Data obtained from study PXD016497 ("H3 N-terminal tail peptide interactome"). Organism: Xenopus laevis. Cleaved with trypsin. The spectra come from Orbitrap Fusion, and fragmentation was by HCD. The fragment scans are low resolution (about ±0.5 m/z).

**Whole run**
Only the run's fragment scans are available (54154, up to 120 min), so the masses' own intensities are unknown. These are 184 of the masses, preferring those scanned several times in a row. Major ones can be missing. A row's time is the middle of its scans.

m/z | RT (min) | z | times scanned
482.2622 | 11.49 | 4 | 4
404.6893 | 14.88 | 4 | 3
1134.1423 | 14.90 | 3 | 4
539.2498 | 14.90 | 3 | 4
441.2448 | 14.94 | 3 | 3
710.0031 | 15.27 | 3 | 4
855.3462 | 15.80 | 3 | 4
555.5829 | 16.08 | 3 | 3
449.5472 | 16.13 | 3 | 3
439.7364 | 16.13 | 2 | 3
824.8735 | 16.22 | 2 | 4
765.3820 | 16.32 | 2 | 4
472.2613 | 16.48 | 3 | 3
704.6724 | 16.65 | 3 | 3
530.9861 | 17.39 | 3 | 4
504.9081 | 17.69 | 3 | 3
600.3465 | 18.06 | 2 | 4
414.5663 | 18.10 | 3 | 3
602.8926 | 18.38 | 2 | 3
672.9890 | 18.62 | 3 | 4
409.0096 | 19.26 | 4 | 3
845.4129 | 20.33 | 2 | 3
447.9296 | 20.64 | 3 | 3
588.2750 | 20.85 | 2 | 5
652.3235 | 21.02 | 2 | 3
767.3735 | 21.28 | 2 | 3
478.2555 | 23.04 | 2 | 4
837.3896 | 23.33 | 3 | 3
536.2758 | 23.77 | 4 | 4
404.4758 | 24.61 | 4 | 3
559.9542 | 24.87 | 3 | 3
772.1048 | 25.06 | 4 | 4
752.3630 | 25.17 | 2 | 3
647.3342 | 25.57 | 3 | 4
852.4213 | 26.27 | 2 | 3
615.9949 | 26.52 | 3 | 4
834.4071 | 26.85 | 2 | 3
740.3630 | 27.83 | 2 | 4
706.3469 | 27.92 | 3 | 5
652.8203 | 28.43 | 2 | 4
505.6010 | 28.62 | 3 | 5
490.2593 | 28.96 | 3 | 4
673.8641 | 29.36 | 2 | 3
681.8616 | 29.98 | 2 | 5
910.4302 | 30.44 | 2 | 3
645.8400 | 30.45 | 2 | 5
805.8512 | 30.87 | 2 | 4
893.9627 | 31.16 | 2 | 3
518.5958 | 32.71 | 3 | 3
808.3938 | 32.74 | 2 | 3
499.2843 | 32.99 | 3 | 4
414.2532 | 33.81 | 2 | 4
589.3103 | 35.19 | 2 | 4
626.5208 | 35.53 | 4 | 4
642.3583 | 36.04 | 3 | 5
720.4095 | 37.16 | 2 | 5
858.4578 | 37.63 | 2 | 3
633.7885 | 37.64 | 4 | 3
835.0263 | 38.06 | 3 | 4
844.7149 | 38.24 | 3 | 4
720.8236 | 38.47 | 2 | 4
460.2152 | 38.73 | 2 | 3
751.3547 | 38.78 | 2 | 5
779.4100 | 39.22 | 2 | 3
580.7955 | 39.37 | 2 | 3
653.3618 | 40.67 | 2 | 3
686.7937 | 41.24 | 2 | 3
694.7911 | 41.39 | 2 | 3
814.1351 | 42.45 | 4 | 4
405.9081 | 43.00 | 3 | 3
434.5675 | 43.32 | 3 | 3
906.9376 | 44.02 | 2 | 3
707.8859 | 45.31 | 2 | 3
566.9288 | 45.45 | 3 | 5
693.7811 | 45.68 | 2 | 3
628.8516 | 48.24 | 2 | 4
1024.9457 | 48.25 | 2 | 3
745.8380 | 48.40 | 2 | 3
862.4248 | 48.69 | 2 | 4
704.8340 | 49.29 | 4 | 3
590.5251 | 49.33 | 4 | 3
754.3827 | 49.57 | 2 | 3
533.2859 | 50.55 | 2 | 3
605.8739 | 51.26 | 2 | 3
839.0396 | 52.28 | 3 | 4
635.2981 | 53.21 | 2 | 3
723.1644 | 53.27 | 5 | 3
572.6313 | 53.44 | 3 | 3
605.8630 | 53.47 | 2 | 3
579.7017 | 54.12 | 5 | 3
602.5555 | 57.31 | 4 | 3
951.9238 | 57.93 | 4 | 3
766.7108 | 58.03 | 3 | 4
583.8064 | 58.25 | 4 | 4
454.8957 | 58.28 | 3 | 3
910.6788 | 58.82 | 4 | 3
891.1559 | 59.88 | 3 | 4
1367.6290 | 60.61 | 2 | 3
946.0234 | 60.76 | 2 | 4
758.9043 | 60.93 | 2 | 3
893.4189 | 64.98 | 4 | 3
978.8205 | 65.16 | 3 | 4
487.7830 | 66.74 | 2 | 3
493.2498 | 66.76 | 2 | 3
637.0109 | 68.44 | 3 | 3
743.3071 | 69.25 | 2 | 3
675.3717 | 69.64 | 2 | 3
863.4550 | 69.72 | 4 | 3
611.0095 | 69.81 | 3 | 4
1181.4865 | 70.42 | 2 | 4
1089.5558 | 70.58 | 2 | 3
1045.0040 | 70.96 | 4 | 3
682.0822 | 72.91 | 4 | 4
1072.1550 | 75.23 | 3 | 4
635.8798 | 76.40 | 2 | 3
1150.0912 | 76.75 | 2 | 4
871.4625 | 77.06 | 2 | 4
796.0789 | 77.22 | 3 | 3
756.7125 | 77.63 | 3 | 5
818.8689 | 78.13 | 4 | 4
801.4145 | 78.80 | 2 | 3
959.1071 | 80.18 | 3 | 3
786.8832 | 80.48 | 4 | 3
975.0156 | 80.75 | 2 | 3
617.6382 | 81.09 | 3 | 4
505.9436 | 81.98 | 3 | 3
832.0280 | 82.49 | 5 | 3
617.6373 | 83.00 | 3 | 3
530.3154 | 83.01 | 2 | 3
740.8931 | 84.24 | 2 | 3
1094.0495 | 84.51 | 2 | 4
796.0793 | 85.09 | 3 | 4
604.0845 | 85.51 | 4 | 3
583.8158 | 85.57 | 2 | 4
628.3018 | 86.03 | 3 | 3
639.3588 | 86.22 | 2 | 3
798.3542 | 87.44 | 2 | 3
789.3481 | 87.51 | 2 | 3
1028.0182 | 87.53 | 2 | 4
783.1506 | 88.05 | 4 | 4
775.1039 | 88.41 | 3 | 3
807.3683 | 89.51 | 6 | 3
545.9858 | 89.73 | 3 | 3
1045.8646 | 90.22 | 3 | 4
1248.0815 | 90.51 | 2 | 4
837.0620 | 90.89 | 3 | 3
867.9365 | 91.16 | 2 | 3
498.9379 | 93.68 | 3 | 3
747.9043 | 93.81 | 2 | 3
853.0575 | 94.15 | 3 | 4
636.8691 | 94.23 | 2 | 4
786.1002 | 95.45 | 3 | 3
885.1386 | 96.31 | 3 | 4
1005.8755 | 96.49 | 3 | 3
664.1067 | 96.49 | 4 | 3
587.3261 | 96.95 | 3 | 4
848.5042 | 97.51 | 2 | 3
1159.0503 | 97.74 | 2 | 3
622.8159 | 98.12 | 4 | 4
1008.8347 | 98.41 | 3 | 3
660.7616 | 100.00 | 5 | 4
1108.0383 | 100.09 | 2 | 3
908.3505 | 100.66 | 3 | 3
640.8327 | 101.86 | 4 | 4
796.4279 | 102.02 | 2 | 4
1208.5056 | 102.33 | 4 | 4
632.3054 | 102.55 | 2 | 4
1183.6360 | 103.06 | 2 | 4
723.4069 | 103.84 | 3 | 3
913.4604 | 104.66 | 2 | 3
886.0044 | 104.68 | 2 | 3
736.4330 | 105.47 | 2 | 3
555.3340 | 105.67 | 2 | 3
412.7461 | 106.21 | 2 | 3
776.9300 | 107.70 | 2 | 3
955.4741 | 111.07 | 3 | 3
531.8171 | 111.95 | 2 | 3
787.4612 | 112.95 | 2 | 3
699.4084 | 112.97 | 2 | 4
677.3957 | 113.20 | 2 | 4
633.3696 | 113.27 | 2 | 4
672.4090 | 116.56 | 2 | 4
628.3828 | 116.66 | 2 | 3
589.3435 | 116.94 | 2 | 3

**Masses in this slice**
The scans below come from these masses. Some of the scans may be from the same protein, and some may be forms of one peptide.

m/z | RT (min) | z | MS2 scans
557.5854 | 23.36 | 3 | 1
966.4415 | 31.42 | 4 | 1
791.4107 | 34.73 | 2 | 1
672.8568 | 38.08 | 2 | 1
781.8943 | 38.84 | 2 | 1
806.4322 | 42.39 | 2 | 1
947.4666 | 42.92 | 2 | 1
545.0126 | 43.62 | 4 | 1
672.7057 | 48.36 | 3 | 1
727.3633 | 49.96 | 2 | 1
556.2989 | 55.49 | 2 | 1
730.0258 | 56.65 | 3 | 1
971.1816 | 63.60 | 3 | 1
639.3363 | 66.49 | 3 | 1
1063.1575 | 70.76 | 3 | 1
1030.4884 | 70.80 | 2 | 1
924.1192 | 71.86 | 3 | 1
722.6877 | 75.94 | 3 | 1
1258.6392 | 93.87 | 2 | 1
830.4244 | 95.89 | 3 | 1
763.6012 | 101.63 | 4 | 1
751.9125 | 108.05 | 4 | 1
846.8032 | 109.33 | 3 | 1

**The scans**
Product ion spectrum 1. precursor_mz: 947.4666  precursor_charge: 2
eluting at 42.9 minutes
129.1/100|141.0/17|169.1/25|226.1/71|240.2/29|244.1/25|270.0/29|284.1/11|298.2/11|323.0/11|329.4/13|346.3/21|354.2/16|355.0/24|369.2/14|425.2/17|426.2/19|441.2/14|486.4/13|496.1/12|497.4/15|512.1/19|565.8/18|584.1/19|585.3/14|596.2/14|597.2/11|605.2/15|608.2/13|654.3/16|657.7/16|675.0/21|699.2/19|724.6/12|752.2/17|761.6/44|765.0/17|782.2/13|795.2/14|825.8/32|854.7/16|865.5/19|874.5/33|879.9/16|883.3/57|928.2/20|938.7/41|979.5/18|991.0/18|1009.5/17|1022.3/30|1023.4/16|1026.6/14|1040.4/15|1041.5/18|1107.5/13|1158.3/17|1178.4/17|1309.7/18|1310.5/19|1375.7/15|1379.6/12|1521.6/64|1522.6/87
Best hit: [Acetyl]-SDKPDMAEIEKFDKAK
Estimated confidence: almost certain, 98%
Not ruled out: nothing close
Matched peaks:
- y3, 346.3
- y5, 608.2
- y7, 865.5
- y9, 1107.5
- y10, 1178.4
- y11, 1309.7
- y13, 1521.6
- y13++, 761.6
- y14++, 825.8
- y15++, 883.3
- b15++, 874.5
- y1-H2O, 129.1
- y3-NH3, 329.4
- b3-H2O, 355.0
- b6-NH3, 699.2
- prec-H2O++, 938.7

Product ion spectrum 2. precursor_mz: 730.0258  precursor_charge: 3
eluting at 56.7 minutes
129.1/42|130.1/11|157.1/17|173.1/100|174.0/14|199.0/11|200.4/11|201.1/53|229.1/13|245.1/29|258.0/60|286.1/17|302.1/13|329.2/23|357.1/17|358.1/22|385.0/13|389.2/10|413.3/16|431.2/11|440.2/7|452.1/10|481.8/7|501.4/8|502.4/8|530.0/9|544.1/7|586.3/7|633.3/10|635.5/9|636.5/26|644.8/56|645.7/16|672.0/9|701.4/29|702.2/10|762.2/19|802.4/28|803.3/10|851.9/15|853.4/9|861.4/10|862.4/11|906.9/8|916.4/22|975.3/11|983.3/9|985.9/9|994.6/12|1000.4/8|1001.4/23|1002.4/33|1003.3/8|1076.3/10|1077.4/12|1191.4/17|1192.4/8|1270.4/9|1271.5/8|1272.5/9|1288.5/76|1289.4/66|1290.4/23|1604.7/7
Best hit: SLGVEVSDLPDTNVEEDNKK
Estimated confidence: almost certain, 99%
Not ruled out: nothing close
Matched peaks:
- y3, 389.2
- y5, 633.3
- y6, 762.2
- y7, 861.4
- y7++, 431.2
- y8, 975.3
- y10, 1191.4
- y11, 1288.5
- y11++, 644.8
- y12++, 701.4
- y14++, 802.4
- y15++, 851.9
- y16++, 916.4
- y18++, 994.6
- b2, 201.1
- b3, 258.0
- b4, 357.1
- y1-H2O, 129.1
- a2, 173.1
- y10 isotope, 1192.4
- y11 isotope, 1289.4

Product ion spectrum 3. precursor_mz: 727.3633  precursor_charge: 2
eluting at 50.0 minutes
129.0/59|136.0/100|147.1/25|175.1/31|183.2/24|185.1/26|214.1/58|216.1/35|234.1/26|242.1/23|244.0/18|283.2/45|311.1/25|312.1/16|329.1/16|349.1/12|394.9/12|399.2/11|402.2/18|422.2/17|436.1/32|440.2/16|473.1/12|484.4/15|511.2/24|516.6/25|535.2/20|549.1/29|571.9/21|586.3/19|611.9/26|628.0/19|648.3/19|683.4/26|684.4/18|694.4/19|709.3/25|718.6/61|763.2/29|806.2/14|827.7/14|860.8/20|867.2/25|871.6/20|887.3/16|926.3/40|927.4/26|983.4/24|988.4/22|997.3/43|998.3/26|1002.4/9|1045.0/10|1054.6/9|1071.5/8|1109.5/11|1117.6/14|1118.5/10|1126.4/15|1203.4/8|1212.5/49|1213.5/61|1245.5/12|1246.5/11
Best hit: QISQAYDVLSDSK
Estimated confidence: almost certain, 99%
Not ruled out: nothing close
Matched peaks:
- y1, 147.1
- y2, 234.1
- y3, 349.1
- y4, 436.1
- y5, 549.1
- y6, 648.3
- y7, 763.2
- y8, 926.3
- y9, 997.3
- y11, 1212.5
- b2, 242.1
- b3, 329.1
- b7, 806.2
- y1-H2O, 129.0
- y2-H2O, 216.1
- b3-H2O, 311.1
- b5-NH3, 511.2
- b8-H2O, 887.3
- b11-NH3, 1203.4
- a2, 214.1
- prec-H2O++, 718.6
- immonium Y, 136.0
- y8 isotope, 927.4
- y9 isotope, 998.3

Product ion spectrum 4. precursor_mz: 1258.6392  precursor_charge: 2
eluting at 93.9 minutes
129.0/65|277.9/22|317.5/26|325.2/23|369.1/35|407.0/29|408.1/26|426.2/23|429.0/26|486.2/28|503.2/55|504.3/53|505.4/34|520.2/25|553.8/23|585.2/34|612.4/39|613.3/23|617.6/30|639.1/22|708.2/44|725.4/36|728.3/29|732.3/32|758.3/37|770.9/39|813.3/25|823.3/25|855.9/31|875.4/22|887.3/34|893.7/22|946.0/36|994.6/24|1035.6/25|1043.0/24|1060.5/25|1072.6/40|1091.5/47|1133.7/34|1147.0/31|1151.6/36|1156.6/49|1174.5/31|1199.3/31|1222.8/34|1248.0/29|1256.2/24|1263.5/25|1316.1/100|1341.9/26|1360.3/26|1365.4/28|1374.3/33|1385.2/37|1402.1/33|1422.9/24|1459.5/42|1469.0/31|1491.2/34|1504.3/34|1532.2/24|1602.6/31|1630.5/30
Best hit: SFGHEVTEFGLDANTGELPVVGIK
Estimated confidence: highly likely, 90%
Not ruled out: nothing close
Matched peaks:
- y6, 612.4
- y7, 725.4
- b4, 429.0
- b7, 758.3
- b8, 887.3
- b10, 1091.5
- y1-H2O, 129.0
- y10-H2O, 994.6
- y20-H2O++, 1035.6
- b6-H2O, 639.1

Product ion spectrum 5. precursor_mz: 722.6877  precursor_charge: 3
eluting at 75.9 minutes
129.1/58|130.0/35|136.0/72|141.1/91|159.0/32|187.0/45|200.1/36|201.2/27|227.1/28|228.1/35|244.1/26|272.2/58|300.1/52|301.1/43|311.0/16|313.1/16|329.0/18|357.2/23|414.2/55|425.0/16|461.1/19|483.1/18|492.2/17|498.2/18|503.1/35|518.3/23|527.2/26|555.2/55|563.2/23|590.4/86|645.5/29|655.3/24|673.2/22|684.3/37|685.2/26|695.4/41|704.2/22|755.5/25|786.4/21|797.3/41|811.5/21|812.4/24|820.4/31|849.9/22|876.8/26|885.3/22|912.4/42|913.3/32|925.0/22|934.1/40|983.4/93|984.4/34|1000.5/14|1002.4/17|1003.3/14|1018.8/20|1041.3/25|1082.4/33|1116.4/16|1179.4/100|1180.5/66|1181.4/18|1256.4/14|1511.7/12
Best hit: LWNLESDEPVADIEGHSVR
Estimated confidence: almost certain, 99%
Not ruled out: nothing close
Matched peaks:
- y4, 498.2
- y5, 555.2
- y6, 684.3
- y7, 797.3
- y8, 912.4
- y9, 983.4
- y9++, 492.2
- y10, 1082.4
- y11, 1179.4
- y11++, 590.4
- y12++, 655.3
- y15++, 820.4
- y16++, 876.8
- y17++, 934.1
- b2, 300.1
- b3, 414.2
- b4, 527.2
- y15-H2O++, 811.5
- y17-H2O++, 925.0
- a2, 272.2
- immonium W, 159.0
- y9 isotope, 984.4
- y11 isotope, 1180.5

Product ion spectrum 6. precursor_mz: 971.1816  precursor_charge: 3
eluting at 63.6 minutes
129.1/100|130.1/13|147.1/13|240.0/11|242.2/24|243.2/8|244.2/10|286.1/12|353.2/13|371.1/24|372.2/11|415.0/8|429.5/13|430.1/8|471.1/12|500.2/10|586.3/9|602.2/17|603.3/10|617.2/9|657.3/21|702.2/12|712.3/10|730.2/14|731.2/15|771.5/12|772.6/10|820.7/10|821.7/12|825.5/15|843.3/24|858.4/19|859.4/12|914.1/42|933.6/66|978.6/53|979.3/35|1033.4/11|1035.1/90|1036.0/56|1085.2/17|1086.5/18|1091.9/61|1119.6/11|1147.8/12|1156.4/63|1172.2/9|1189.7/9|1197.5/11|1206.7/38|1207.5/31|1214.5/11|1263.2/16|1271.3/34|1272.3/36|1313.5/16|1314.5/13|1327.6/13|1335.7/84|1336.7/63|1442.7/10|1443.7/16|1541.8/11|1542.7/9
Best hit: IKEETEIIEGEVVEVQIDRPATGTGAK
Estimated confidence: almost certain, 99%
Not ruled out: nothing close
Matched peaks:
- y1, 147.1
- y9, 858.4
- y9++, 430.1
- y11, 1086.5
- y12, 1214.5
- y13, 1313.5
- y13++, 657.3
- y14, 1442.7
- y15, 1541.8
- y15++, 771.5
- y18++, 914.1
- y19++, 978.6
- y20++, 1035.1
- y21++, 1091.9
- y22++, 1156.4
- y23++, 1206.7
- y24++, 1271.3
- y25++, 1335.7
- y26+++, 933.6
- b2, 242.2
- b3, 371.1
- b4, 500.2
- b6, 730.2
- b7, 843.3
- b21++, 1189.7
- y1-H2O, 129.1
- b3-H2O, 353.2
- b6-H2O, 712.3
- y8 or a6, 702.2
- y12-NH3 or y23-H2O++, 1197.5
- y9 isotope, 859.4
- y13 isotope, 1314.5
- y15 isotope, 1542.7

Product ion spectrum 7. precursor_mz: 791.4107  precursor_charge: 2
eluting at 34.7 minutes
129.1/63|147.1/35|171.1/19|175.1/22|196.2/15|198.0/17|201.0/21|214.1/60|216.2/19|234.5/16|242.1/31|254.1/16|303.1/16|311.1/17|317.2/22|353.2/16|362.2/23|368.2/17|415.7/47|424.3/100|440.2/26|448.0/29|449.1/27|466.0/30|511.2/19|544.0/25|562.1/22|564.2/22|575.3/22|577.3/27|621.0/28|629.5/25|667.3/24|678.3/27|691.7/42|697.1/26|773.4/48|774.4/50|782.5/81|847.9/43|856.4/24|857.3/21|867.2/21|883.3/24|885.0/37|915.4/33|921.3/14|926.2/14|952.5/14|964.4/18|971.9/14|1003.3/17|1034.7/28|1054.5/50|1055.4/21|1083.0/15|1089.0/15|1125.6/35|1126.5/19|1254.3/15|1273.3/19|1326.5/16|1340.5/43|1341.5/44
Relative to scan 3, the neutral mass is about 128.09 Da heavier. Recurring here: that scan's b2 and y1. Shifted by that mass: that scan's y2 to 362.2 (y3 here), y4 to 564.2 (y5 here), y8 to 1054.5 (y9 here), y9 to 1125.6 (y10 here), y11 to 1340.5 (y12 here).
Best hit: QISQAYDVLSDSKK
Estimated confidence: highly likely, 95%
Not ruled out: nothing close
Matched peaks:
- y1, 147.1
- y3, 362.2
- y5, 564.2
- y9, 1054.5
- y10, 1125.6
- y12, 1340.5
- b2, 242.1
- y1-H2O, 129.1
- b3-H2O, 311.1
- b4-NH3, 440.2
- b5-NH3, 511.2
- a2, 214.1
- prec-H2O++, 782.5
- y9 isotope, 1055.4
- y10 isotope, 1126.5
- y12 isotope, 1341.5

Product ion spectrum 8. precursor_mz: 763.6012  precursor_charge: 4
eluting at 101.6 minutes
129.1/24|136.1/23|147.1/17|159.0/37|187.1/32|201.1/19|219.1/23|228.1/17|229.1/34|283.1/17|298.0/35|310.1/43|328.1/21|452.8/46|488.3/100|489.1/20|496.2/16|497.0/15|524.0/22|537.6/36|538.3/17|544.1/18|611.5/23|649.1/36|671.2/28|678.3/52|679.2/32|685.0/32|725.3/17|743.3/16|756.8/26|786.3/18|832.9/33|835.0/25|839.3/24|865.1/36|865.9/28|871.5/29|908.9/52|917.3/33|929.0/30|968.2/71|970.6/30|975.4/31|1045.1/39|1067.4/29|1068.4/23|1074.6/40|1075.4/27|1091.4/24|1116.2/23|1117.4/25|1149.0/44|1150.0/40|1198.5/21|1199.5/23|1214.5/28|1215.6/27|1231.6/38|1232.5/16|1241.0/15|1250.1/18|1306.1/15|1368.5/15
Best hit: [Acetyl]-VSVINTVDTSHEDMIHDAQMDYYGIR
Estimated confidence: almost certain, 99%
Not ruled out: nothing close
Matched peaks:
- y5, 671.2
- y6, 786.3
- y7, 917.3
- y8, 1045.1
- y10, 1231.6
- y11, 1368.5
- y11++, 685.0
- y15++, 929.0
- y18++, 1091.4
- y19++, 1149.0
- y20++, 1198.5
- y22++, 1306.1
- y23+++, 908.9
- b2, 229.1
- b3, 328.1
- b17++, 968.2
- y10-NH3, 1214.5
- b3-H2O, 310.1
- a2, 201.1
- b5-NH3 or y13+++, 538.3
- immonium Y, 136.1
- y10-NH3 isotope, 1215.6
- y10 isotope, 1232.5

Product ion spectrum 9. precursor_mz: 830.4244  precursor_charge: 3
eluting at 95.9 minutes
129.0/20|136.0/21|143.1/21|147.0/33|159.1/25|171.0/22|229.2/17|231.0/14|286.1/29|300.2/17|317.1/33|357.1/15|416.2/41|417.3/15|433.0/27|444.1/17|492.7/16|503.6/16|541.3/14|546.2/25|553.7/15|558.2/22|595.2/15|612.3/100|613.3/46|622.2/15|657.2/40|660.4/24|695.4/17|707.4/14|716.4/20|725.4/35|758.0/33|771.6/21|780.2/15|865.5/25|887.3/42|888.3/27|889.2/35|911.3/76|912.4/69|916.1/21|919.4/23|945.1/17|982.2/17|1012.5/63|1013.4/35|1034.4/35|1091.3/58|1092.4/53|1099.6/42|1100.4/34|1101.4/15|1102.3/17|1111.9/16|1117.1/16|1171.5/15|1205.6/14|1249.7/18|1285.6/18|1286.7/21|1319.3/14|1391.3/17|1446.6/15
Best hit: SFGHEVTEFGLDASTGELPVVGIK
Estimated confidence: almost certain, 99%
Not ruled out: nothing close
Matched peaks:
- y1, 147.0
- y3, 317.1
- y3++, 159.1
- y4, 416.2
- y6, 612.3
- y7, 725.4
- y9, 911.3
- y10, 1012.5
- y11, 1099.6
- y13, 1285.6
- b5, 558.2
- b6, 657.2
- b8, 887.3
- b8++, 444.1
- b9, 1034.4
- b10, 1091.3
- b10++, 546.2
- b12++, 660.4
- y1-H2O, 129.0
- y6-NH3, 595.2
- y7-H2O, 707.4
- y4 isotope, 417.3
- y6 isotope, 613.3
- b8 isotope, 888.3
- y10 isotope, 1013.4
- y11 isotope, 1100.4

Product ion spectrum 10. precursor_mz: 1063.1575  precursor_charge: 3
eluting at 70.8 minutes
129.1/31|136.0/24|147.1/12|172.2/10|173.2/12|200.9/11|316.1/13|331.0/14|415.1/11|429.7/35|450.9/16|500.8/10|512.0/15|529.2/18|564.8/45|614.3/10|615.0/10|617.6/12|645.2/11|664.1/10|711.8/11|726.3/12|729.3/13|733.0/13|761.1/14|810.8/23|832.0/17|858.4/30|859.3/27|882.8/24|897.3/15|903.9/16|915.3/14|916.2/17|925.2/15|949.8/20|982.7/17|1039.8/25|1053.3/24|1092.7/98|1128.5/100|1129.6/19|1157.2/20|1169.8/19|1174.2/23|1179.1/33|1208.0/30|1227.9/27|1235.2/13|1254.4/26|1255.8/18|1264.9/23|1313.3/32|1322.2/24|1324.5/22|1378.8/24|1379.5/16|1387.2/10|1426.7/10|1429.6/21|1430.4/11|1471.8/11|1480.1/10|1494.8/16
Best hit: QAMTDLNTEPSQNEQIIWDDPTAREER
Estimated confidence: highly likely, 90%
Not ruled out: nothing close
Matched peaks:
- y7, 858.4
- y7++, 429.7
- y18++, 1092.7
- y19++, 1157.2
- y20++, 1208.0
- y24++, 1429.6
- y25++, 1494.8
- b3, 331.0
- b5-H2O, 529.2
- a2, 172.2
- b4-NH3 or y3-H2O, 415.1
- b22-H2O++ or y21-H2O++, 1255.8
- y21++ or b22++, 1264.9

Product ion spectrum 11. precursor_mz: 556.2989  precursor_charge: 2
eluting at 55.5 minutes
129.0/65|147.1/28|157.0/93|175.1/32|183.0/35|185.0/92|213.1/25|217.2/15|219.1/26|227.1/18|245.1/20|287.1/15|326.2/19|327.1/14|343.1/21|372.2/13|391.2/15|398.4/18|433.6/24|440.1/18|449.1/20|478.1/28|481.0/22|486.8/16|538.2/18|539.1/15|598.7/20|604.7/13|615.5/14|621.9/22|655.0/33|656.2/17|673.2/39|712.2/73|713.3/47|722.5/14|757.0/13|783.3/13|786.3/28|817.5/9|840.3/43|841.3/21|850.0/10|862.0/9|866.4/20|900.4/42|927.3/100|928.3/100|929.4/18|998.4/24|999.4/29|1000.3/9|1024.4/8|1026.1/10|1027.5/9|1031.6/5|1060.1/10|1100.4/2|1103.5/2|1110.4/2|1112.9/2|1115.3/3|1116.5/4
Best hit: LASGAGVFFSR
Estimated confidence: almost certain, 99%
Not ruled out: nothing close
Matched peaks:
- y1, 175.1
- y6, 712.2
- y7, 783.3
- y8, 840.3
- y9, 927.3
- y10, 998.4
- b2, 185.0
- y2-NH3, 245.1
- a2, 157.0
- a5, 372.2
- b7-H2O or y4-H2O, 538.2
- y8 isotope, 841.3

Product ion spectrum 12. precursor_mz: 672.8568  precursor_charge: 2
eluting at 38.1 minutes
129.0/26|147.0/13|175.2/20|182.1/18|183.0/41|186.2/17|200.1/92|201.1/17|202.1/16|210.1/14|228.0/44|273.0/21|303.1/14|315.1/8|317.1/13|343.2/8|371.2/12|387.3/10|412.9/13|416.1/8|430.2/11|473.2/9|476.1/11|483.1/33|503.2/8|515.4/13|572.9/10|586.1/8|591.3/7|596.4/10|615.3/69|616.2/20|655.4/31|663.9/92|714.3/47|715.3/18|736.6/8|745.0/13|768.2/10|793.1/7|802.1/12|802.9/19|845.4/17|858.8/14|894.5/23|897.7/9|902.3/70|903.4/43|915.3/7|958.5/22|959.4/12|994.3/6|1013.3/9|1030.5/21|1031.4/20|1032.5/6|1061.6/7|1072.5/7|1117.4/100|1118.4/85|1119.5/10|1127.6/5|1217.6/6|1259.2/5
Best hit: QVSQGMVGQLAAR
Estimated confidence: almost certain, 99%
Not ruled out: nothing close
Matched peaks:
- y1, 175.2
- y3, 317.1
- y4, 430.2
- y6, 615.3
- y7, 714.3
- y8, 845.4
- y9, 902.3
- y10, 1030.5
- y11, 1117.4
- b2, 228.0
- b3, 315.1
- b9, 915.3
- y10-NH3, 1013.3
- b2-H2O, 210.1
- b5-NH3, 483.1
- a2, 200.1
- prec-H2O++, 663.9
- y6 isotope, 616.2
- y7 isotope, 715.3
- y9 isotope, 903.4
- y11 isotope, 1118.4

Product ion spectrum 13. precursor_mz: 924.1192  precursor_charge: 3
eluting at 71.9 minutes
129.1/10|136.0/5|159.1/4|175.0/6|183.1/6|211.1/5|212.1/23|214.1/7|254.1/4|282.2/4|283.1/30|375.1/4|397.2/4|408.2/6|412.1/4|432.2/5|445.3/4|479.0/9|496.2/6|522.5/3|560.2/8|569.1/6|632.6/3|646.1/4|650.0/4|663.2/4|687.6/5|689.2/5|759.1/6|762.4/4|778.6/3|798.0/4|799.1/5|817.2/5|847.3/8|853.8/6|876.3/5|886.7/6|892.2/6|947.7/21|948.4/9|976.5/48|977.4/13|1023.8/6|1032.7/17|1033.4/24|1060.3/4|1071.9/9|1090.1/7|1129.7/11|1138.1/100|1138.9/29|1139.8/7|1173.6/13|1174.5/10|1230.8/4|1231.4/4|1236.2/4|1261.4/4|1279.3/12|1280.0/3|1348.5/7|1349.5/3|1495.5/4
Best hit: VNPNAPILGPSNTFSEWEEKQGAER
Estimated confidence: almost certain, 99%
Not ruled out: nothing close
Matched peaks:
- y1, 175.0
- y3, 375.1
- y4, 432.2
- y5, 560.2
- y10, 1261.4
- y11, 1348.5
- y12, 1495.5
- y13++, 799.1
- y16++, 947.7
- y17++, 976.5
- y20++, 1138.1
- y21++, 1173.6
- y22++, 1230.8
- y23++, 1279.3
- b2, 214.1
- b5, 496.2
- b9, 876.3
- b4-NH3, 408.2
- a3, 283.1
- a4, 397.2
- y18++ or b19-H2O++, 1032.7
- immonium W, 159.1
- y11 isotope, 1349.5

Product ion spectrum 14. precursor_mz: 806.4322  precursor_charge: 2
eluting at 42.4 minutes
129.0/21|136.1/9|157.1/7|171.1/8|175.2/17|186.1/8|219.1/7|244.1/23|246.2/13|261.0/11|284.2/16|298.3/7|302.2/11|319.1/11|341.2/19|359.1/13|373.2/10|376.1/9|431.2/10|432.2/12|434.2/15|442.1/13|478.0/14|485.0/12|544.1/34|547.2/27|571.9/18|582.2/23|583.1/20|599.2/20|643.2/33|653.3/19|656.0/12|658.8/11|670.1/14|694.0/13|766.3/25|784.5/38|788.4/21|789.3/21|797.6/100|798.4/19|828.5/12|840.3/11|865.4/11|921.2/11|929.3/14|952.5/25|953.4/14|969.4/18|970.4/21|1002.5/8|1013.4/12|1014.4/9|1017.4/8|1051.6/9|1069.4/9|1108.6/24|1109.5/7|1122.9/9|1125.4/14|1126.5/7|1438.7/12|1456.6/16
Best hit: [Acetyl]-ASTGQGVSVLAPNGRR
Estimated confidence: almost certain, 99%
Not ruled out: nothing close
Matched peaks:
- y5, 599.2
- y6, 670.1
- y9, 969.4
- y13++, 656.0
- b4, 359.1
- b6, 544.1
- b7, 643.2
- b11, 1013.4
- y1-H2O, 157.1
- y5-NH3, 582.2
- y6-NH3, 653.3
- y7-NH3, 766.3
- y8-NH3, 865.4
- prec-H2O++, 797.6
- b11 isotope, 1014.4

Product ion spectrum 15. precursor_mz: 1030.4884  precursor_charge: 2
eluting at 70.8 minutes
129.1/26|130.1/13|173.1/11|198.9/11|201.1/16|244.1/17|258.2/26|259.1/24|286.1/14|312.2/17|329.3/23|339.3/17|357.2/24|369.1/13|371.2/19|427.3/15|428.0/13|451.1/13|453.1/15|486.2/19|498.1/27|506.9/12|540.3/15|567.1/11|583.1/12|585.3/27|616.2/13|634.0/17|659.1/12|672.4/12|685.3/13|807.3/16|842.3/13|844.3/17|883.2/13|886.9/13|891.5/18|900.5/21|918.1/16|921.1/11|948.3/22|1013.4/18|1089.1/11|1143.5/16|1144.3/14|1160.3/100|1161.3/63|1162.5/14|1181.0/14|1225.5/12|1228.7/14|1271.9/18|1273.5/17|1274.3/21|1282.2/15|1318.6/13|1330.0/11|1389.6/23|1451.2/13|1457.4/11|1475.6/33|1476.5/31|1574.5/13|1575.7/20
Relative to scan 2, this peptide measures about 128.09 Da lighter. The peaks in common include scan 2's b2, b3 and b4. Moved by the same mass: that scan's y11 to 1160.3 (y10 here).
Best hit: SLGVEVSDLPDTNVEEDNK
Estimated confidence: almost certain, 99%
Not ruled out: nothing close
Matched peaks:
- y8, 948.3
- y10, 1160.3
- y11, 1273.5
- y13, 1475.6
- y14, 1574.5
- b2, 201.1
- b3, 258.2
- b4, 357.2
- b5, 486.2
- b6, 585.3
- b7, 672.4
- b9, 900.5
- y1-H2O, 129.1
- y5-H2O, 616.2
- a2, 173.1
- y10 isotope, 1161.3
- y13 isotope, 1476.5

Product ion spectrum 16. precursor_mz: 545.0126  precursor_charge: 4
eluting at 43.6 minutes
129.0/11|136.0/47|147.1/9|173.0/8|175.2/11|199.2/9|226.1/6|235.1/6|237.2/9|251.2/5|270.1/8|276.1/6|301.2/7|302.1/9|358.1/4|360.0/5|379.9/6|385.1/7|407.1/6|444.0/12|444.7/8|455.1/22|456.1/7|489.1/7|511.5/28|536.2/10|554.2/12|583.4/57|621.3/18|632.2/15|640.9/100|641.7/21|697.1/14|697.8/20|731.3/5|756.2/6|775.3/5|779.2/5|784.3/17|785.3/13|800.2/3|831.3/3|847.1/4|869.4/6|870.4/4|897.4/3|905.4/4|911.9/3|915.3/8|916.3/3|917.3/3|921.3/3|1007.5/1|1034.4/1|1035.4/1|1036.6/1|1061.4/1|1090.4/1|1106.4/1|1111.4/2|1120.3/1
Best hit: VHPETGYIDYDRLEENAR
Estimated confidence: almost certain, 99%
Not ruled out: nothing close
Matched peaks:
- y1, 175.2
- y4, 489.1
- y6, 731.3
- y9++, 583.4
- y10++, 640.9
- y11++, 697.8
- b2, 237.2
- b6, 621.3
- b7, 784.3
- b8, 897.4
- immonium Y, 136.0

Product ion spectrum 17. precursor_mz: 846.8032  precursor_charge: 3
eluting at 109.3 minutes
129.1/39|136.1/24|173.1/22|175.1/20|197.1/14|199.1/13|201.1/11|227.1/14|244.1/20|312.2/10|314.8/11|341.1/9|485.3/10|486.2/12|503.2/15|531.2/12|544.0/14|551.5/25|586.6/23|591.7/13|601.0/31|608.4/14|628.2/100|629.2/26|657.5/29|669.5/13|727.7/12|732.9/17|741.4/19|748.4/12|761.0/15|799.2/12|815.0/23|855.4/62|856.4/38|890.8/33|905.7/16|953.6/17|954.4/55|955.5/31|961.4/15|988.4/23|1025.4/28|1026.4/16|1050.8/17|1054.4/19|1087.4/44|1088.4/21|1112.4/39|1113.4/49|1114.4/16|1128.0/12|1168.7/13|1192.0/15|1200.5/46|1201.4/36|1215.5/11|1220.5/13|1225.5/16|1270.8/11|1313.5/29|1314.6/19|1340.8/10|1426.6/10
Best hit: VDTNSRLDSVLLLSAVNLPGGELR
Estimated confidence: almost certain, 99%
Not ruled out: nothing close
Matched peaks:
- y1, 175.1
- y5, 531.2
- y6, 628.2
- y6++, 314.8
- y7, 741.4
- y8, 855.4
- y9, 954.4
- y10, 1025.4
- y11, 1112.4
- y12, 1225.5
- y23++, 1220.5
- b9, 988.4
- b10, 1087.4
- b11, 1200.5
- b11++, 601.0
- b12, 1313.5
- b12++, 657.5
- b13, 1426.6
- b14-H2O++, 748.4
- b17-H2O++ or b17-NH3++, 890.8
- y6 isotope, 629.2
- y8 isotope, 856.4
- y9 isotope, 955.5
- y10 isotope, 1026.4
- b10 isotope, 1088.4
- b11 isotope, 1201.4
- b12 isotope, 1314.6

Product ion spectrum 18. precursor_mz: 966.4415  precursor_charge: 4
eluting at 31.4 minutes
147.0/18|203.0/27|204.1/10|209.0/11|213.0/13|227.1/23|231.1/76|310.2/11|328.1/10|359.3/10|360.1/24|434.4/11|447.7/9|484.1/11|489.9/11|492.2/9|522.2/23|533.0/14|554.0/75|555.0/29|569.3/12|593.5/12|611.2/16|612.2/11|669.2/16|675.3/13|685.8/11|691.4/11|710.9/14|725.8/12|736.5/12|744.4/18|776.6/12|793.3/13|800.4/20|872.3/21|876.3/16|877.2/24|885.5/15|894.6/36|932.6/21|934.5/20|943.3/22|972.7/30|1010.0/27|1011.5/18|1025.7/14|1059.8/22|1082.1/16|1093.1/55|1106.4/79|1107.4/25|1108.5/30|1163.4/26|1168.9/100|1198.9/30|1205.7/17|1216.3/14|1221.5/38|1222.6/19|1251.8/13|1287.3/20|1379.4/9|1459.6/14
Best hit: TEEPETSGDGTGQAAAEPKGQEENQVDPDSYNGAVRK with an M+1 precursor
Estimated confidence: highly likely, 90%
Not ruled out: nothing close
Matched peaks:
- y1, 147.0
- y8, 894.6
- y8++, 447.7
- y10, 1106.4
- y10++, 554.0
- y11, 1221.5
- y22++, 1216.3
- y23++, 1251.8
- y24++, 1287.3
- y28+++, 972.7
- y29+++, 1011.5
- y32+++, 1093.1
- b2, 231.1
- b3, 360.1
- b2-H2O, 213.0
- b6-H2O, 669.2
- a2, 203.0
- b24-H2O++ or b24-NH3++, 1198.9
- y10 isotope, 1107.4
- y11 isotope, 1222.6

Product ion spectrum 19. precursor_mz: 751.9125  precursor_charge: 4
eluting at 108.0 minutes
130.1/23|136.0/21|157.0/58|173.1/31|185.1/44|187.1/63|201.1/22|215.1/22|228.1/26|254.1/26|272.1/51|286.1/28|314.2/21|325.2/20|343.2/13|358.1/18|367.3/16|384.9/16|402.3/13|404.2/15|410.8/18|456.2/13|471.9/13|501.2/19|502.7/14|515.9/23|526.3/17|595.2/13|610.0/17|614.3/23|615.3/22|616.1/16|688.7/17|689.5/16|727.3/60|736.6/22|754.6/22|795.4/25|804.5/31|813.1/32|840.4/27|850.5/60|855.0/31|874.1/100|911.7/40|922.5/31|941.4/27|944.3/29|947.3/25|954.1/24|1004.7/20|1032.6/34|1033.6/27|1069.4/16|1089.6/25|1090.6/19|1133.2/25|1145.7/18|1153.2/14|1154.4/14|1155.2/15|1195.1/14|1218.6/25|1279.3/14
Best hit: ALSLAIEELGYHVVTGGSDNHLILVNLR with an M+1 precursor
Estimated confidence: almost certain, 99%
Not ruled out: nothing close
Matched peaks:
- y3, 402.3
- y4, 501.2
- y5, 614.3
- y6, 727.3
- y7, 840.4
- y15++, 804.5
- y17++, 922.5
- y19++, 1032.6
- y20++, 1089.6
- y23+++, 850.5
- y24+++, 874.1
- y25+++, 911.7
- b2, 185.1
- b3, 272.1
- b5, 456.2
- b3-H2O, 254.1
- a2 or y1-H2O, 157.0
- immonium Y, 136.0

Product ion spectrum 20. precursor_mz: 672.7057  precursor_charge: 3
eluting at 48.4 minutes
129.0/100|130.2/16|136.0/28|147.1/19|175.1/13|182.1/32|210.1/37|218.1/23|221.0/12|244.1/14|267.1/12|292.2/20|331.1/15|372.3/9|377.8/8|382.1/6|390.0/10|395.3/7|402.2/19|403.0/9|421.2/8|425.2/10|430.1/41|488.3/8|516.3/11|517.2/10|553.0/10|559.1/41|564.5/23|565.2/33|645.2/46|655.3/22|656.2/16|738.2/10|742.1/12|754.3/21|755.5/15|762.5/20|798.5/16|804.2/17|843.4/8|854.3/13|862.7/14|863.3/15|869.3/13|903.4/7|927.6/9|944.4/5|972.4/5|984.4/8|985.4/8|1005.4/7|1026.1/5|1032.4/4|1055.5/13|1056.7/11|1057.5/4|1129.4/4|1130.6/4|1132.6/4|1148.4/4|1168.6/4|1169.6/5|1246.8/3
Best hit: YKELGEKLADDPNIVIAK
Estimated confidence: almost certain, 99%
Not ruled out: nothing close
Matched peaks:
- y1, 147.1
- y2, 218.1
- y3, 331.1
- y4, 430.1
- y7, 754.3
- y8, 869.3
- y9, 984.4
- y10, 1055.5
- y11, 1168.6
- y14++, 742.1
- y15++, 798.5
- y16++, 863.3
- b2, 292.2
- b3, 421.2
- b9, 1032.4
- b15++, 843.4
- y1-H2O, 129.0
- b4-H2O, 516.3
- b8-NH3, 944.4
- b10-H2O, 1129.4
- b10-NH3, 1130.6
- b10-H2O++, 565.2
- immonium Y, 136.0

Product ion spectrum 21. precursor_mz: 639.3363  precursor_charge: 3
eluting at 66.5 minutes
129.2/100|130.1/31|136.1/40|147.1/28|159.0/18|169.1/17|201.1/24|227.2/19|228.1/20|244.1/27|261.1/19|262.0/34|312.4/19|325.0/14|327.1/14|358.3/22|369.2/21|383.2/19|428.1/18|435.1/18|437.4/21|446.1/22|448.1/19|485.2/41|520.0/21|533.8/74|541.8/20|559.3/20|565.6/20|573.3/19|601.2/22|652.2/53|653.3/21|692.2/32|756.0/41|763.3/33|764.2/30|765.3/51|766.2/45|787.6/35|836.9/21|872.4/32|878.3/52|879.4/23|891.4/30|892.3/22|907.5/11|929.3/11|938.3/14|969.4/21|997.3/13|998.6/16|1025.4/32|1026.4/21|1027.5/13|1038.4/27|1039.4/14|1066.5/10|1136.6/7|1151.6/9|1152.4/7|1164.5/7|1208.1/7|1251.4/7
Best hit: SRGFGFILFKDAESVDK
Estimated confidence: almost certain, 99%
Not ruled out: nothing close
Matched peaks:
- y1, 147.1
- y2, 262.0
- y7, 763.3
- y8, 891.4
- y8++, 446.1
- y9, 1038.4
- y9++, 520.0
- y10, 1151.6
- y15++, 836.9
- b2, 244.1
- b6, 652.2
- b6++, 327.1
- b7, 765.3
- b7++, 383.2
- b8, 878.3
- b9, 1025.4
- y5-H2O, 559.3
- b10-NH3, 1136.6
- y4 or b4, 448.1
- b6 isotope, 653.3
- b8 isotope, 879.4
- y8 isotope, 892.3
- b9 isotope, 1026.4
- y9 isotope, 1039.4
- y10 isotope, 1152.4

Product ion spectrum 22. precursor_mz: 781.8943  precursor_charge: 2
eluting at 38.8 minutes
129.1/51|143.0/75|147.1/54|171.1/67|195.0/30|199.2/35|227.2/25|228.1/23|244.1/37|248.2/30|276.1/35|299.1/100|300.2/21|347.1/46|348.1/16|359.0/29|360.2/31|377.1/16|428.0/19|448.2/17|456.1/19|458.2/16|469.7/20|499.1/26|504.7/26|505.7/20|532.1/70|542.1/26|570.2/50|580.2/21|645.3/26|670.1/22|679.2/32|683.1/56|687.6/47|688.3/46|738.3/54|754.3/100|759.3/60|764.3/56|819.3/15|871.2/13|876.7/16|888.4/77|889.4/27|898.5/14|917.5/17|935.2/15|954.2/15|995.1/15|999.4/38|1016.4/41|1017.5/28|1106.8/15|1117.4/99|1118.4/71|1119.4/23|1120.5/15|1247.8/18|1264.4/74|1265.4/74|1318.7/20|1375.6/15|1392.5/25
Best hit: AVQFTQENLGQAEK
Estimated confidence: almost certain, 99%
Not ruled out: nothing close
Matched peaks:
- y1, 147.1
- y2, 276.1
- y3, 347.1
- y5, 532.1
- y6, 645.3
- y7, 759.3
- y8, 888.4
- y9, 1016.4
- y10, 1117.4
- y11, 1264.4
- y12, 1392.5
- b2, 171.1
- b3, 299.1
- y1-H2O, 129.1
- y4-NH3, 458.2
- y12-NH3, 1375.6
- a2, 143.0
- y8 isotope, 889.4
- y9 isotope, 1017.5
- y10 isotope, 1118.4

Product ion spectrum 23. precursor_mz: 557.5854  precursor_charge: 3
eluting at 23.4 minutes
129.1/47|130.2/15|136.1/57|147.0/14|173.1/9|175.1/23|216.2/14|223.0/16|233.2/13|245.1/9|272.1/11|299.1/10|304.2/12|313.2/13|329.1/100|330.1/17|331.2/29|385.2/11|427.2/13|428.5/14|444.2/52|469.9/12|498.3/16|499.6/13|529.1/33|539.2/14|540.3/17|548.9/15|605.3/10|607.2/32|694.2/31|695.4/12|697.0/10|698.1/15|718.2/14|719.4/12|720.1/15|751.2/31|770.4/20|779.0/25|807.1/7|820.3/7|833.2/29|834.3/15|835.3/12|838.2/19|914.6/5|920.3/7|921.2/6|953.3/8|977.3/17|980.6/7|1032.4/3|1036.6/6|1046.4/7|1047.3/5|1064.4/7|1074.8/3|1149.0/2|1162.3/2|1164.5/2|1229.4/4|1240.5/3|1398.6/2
Best hit: IFRDGEDSGSYDGPR
Estimated confidence: almost certain, 99%
Not ruled out: nothing close
Matched peaks:
- y1, 175.1
- y2, 272.1
- y3, 329.1
- y4, 444.2
- y5, 607.2
- y5++, 304.2
- y6, 694.2
- y7, 751.2
- y8, 838.2
- y9, 953.3
- y14++, 779.0
- b6, 718.2
- b7, 833.2
- b8, 920.3
- b9, 977.3
- b10, 1064.4
- y4-NH3, 427.2
- y8-H2O, 820.3
- y14-H2O++, 770.4
- b10-H2O, 1046.4
- b11-H2O++, 605.3
- immonium Y, 136.1
- y6 isotope, 695.4
- b7 isotope, 834.3
- b10-H2O isotope, 1047.3

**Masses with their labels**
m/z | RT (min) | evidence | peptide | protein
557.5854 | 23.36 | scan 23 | IFRDGEDSGSYDGPR | pdia3.S
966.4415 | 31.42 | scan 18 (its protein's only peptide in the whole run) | TEEPETSGDGTGQAAAEPKGQEENQVDPDSYNGAVRK with an M+1 precursor | nudcd3.L (rests on one peptide)
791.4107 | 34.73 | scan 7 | QISQAYDVLSDSKK | dnaja4.L
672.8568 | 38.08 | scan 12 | QVSQGMVGQLAAR | a variant or close relative of ruvbl2
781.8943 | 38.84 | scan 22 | AVQFTQENLGQAEK | Endophilin-B2 (A0A974C2Q6)
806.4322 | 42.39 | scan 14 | [Acetyl]-ASTGQGVSVLAPNGRR | UBX domain-containing protein (A0A974BTC9)
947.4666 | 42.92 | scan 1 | [Acetyl]-SDKPDMAEIEKFDKAK | tmsb4
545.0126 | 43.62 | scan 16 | VHPETGYIDYDRLEENAR | shmt1.L
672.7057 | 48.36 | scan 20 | YKELGEKLADDPNIVIAK | pdia3.S
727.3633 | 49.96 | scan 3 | QISQAYDVLSDSK | dnaja4.L
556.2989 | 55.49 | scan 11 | LASGAGVFFSR | Endophilin-B2 (A0A974C2Q6)
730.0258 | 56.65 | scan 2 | SLGVEVSDLPDTNVEEDNKK | bcap31.L
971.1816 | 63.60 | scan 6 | IKEETEIIEGEVVEVQIDRPATGTGAK | ruvbl2
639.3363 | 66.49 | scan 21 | SRGFGFILFKDAESVDK | hnrnpab.L
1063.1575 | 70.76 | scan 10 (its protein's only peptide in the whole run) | QAMTDLNTEPSQNEQIIWDDPTAREER | topbp1-A (or a close relative) (rests on one peptide)
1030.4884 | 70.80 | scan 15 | SLGVEVSDLPDTNVEEDNK | bcap31.L
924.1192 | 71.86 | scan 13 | VNPNAPILGPSNTFSEWEEKQGAER | UBX domain-containing protein (A0A974BTC9)
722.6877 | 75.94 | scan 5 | LWNLESDEPVADIEGHSVR | prpf4.L
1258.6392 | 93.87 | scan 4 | SFGHEVTEFGLDANTGELPVVGIK | pdia3.S
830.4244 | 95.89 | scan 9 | SFGHEVTEFGLDASTGELPVVGIK | a variant or close relative of pdia3.S
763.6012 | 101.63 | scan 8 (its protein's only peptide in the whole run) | [Acetyl]-VSVINTVDTSHEDMIHDAQMDYYGIR | Protein SEC13 homolog (A0A974D7I0) (rests on one peptide)
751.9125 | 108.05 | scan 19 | ALSLAIEELGYHVVTGGSDNHLILVNLR with an M+1 precursor | shmt1.L
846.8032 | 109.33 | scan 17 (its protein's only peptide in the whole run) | VDTNSRLDSVLLLSAVNLPGGELR | exosc2.S (rests on one peptide)

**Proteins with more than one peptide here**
- Scans 2 and 15: 2 peptides of Endoplasmic reticulum transmembrane protein (bcap31.L, Q6DFT8). These scans cover residues 162-181 of its 244 residues.
- Scans 3 and 7: 2 peptides of DnaJ heat shock protein family (Hsp40) member A4 L homeolog (dnaja4.L, Q7SZ03). These scans cover residues 47-60 of its 397 residues.
- Scans 4, 9, 20 and 23: 4 peptides of Protein disulfide-isomerase (pdia3.S, Q7ZWU3) or of its close relatives.
- Scans 6 and 12: 2 peptides of RuvB-like 2 (ruvbl2, Q9DE27) or of its close relatives.
- Scans 11 and 22: 2 peptides of Endophilin-B2 (XELAEV_18041679mg, A0A974C2Q6). These scans cover residues 8-32 of its 396 residues.
- Scans 13 and 14: 2 peptides of UBX domain-containing protein (XELAEV_18046471mg, A0A974BTC9). These scans cover residues 2-17 and 234-258 of its 559 residues.
- Scans 16 and 19: 2 peptides of Serine hydroxymethyltransferase (shmt1.L, Q8AVC0). These scans cover residues 175-192 and 338-365 of its 485 residues.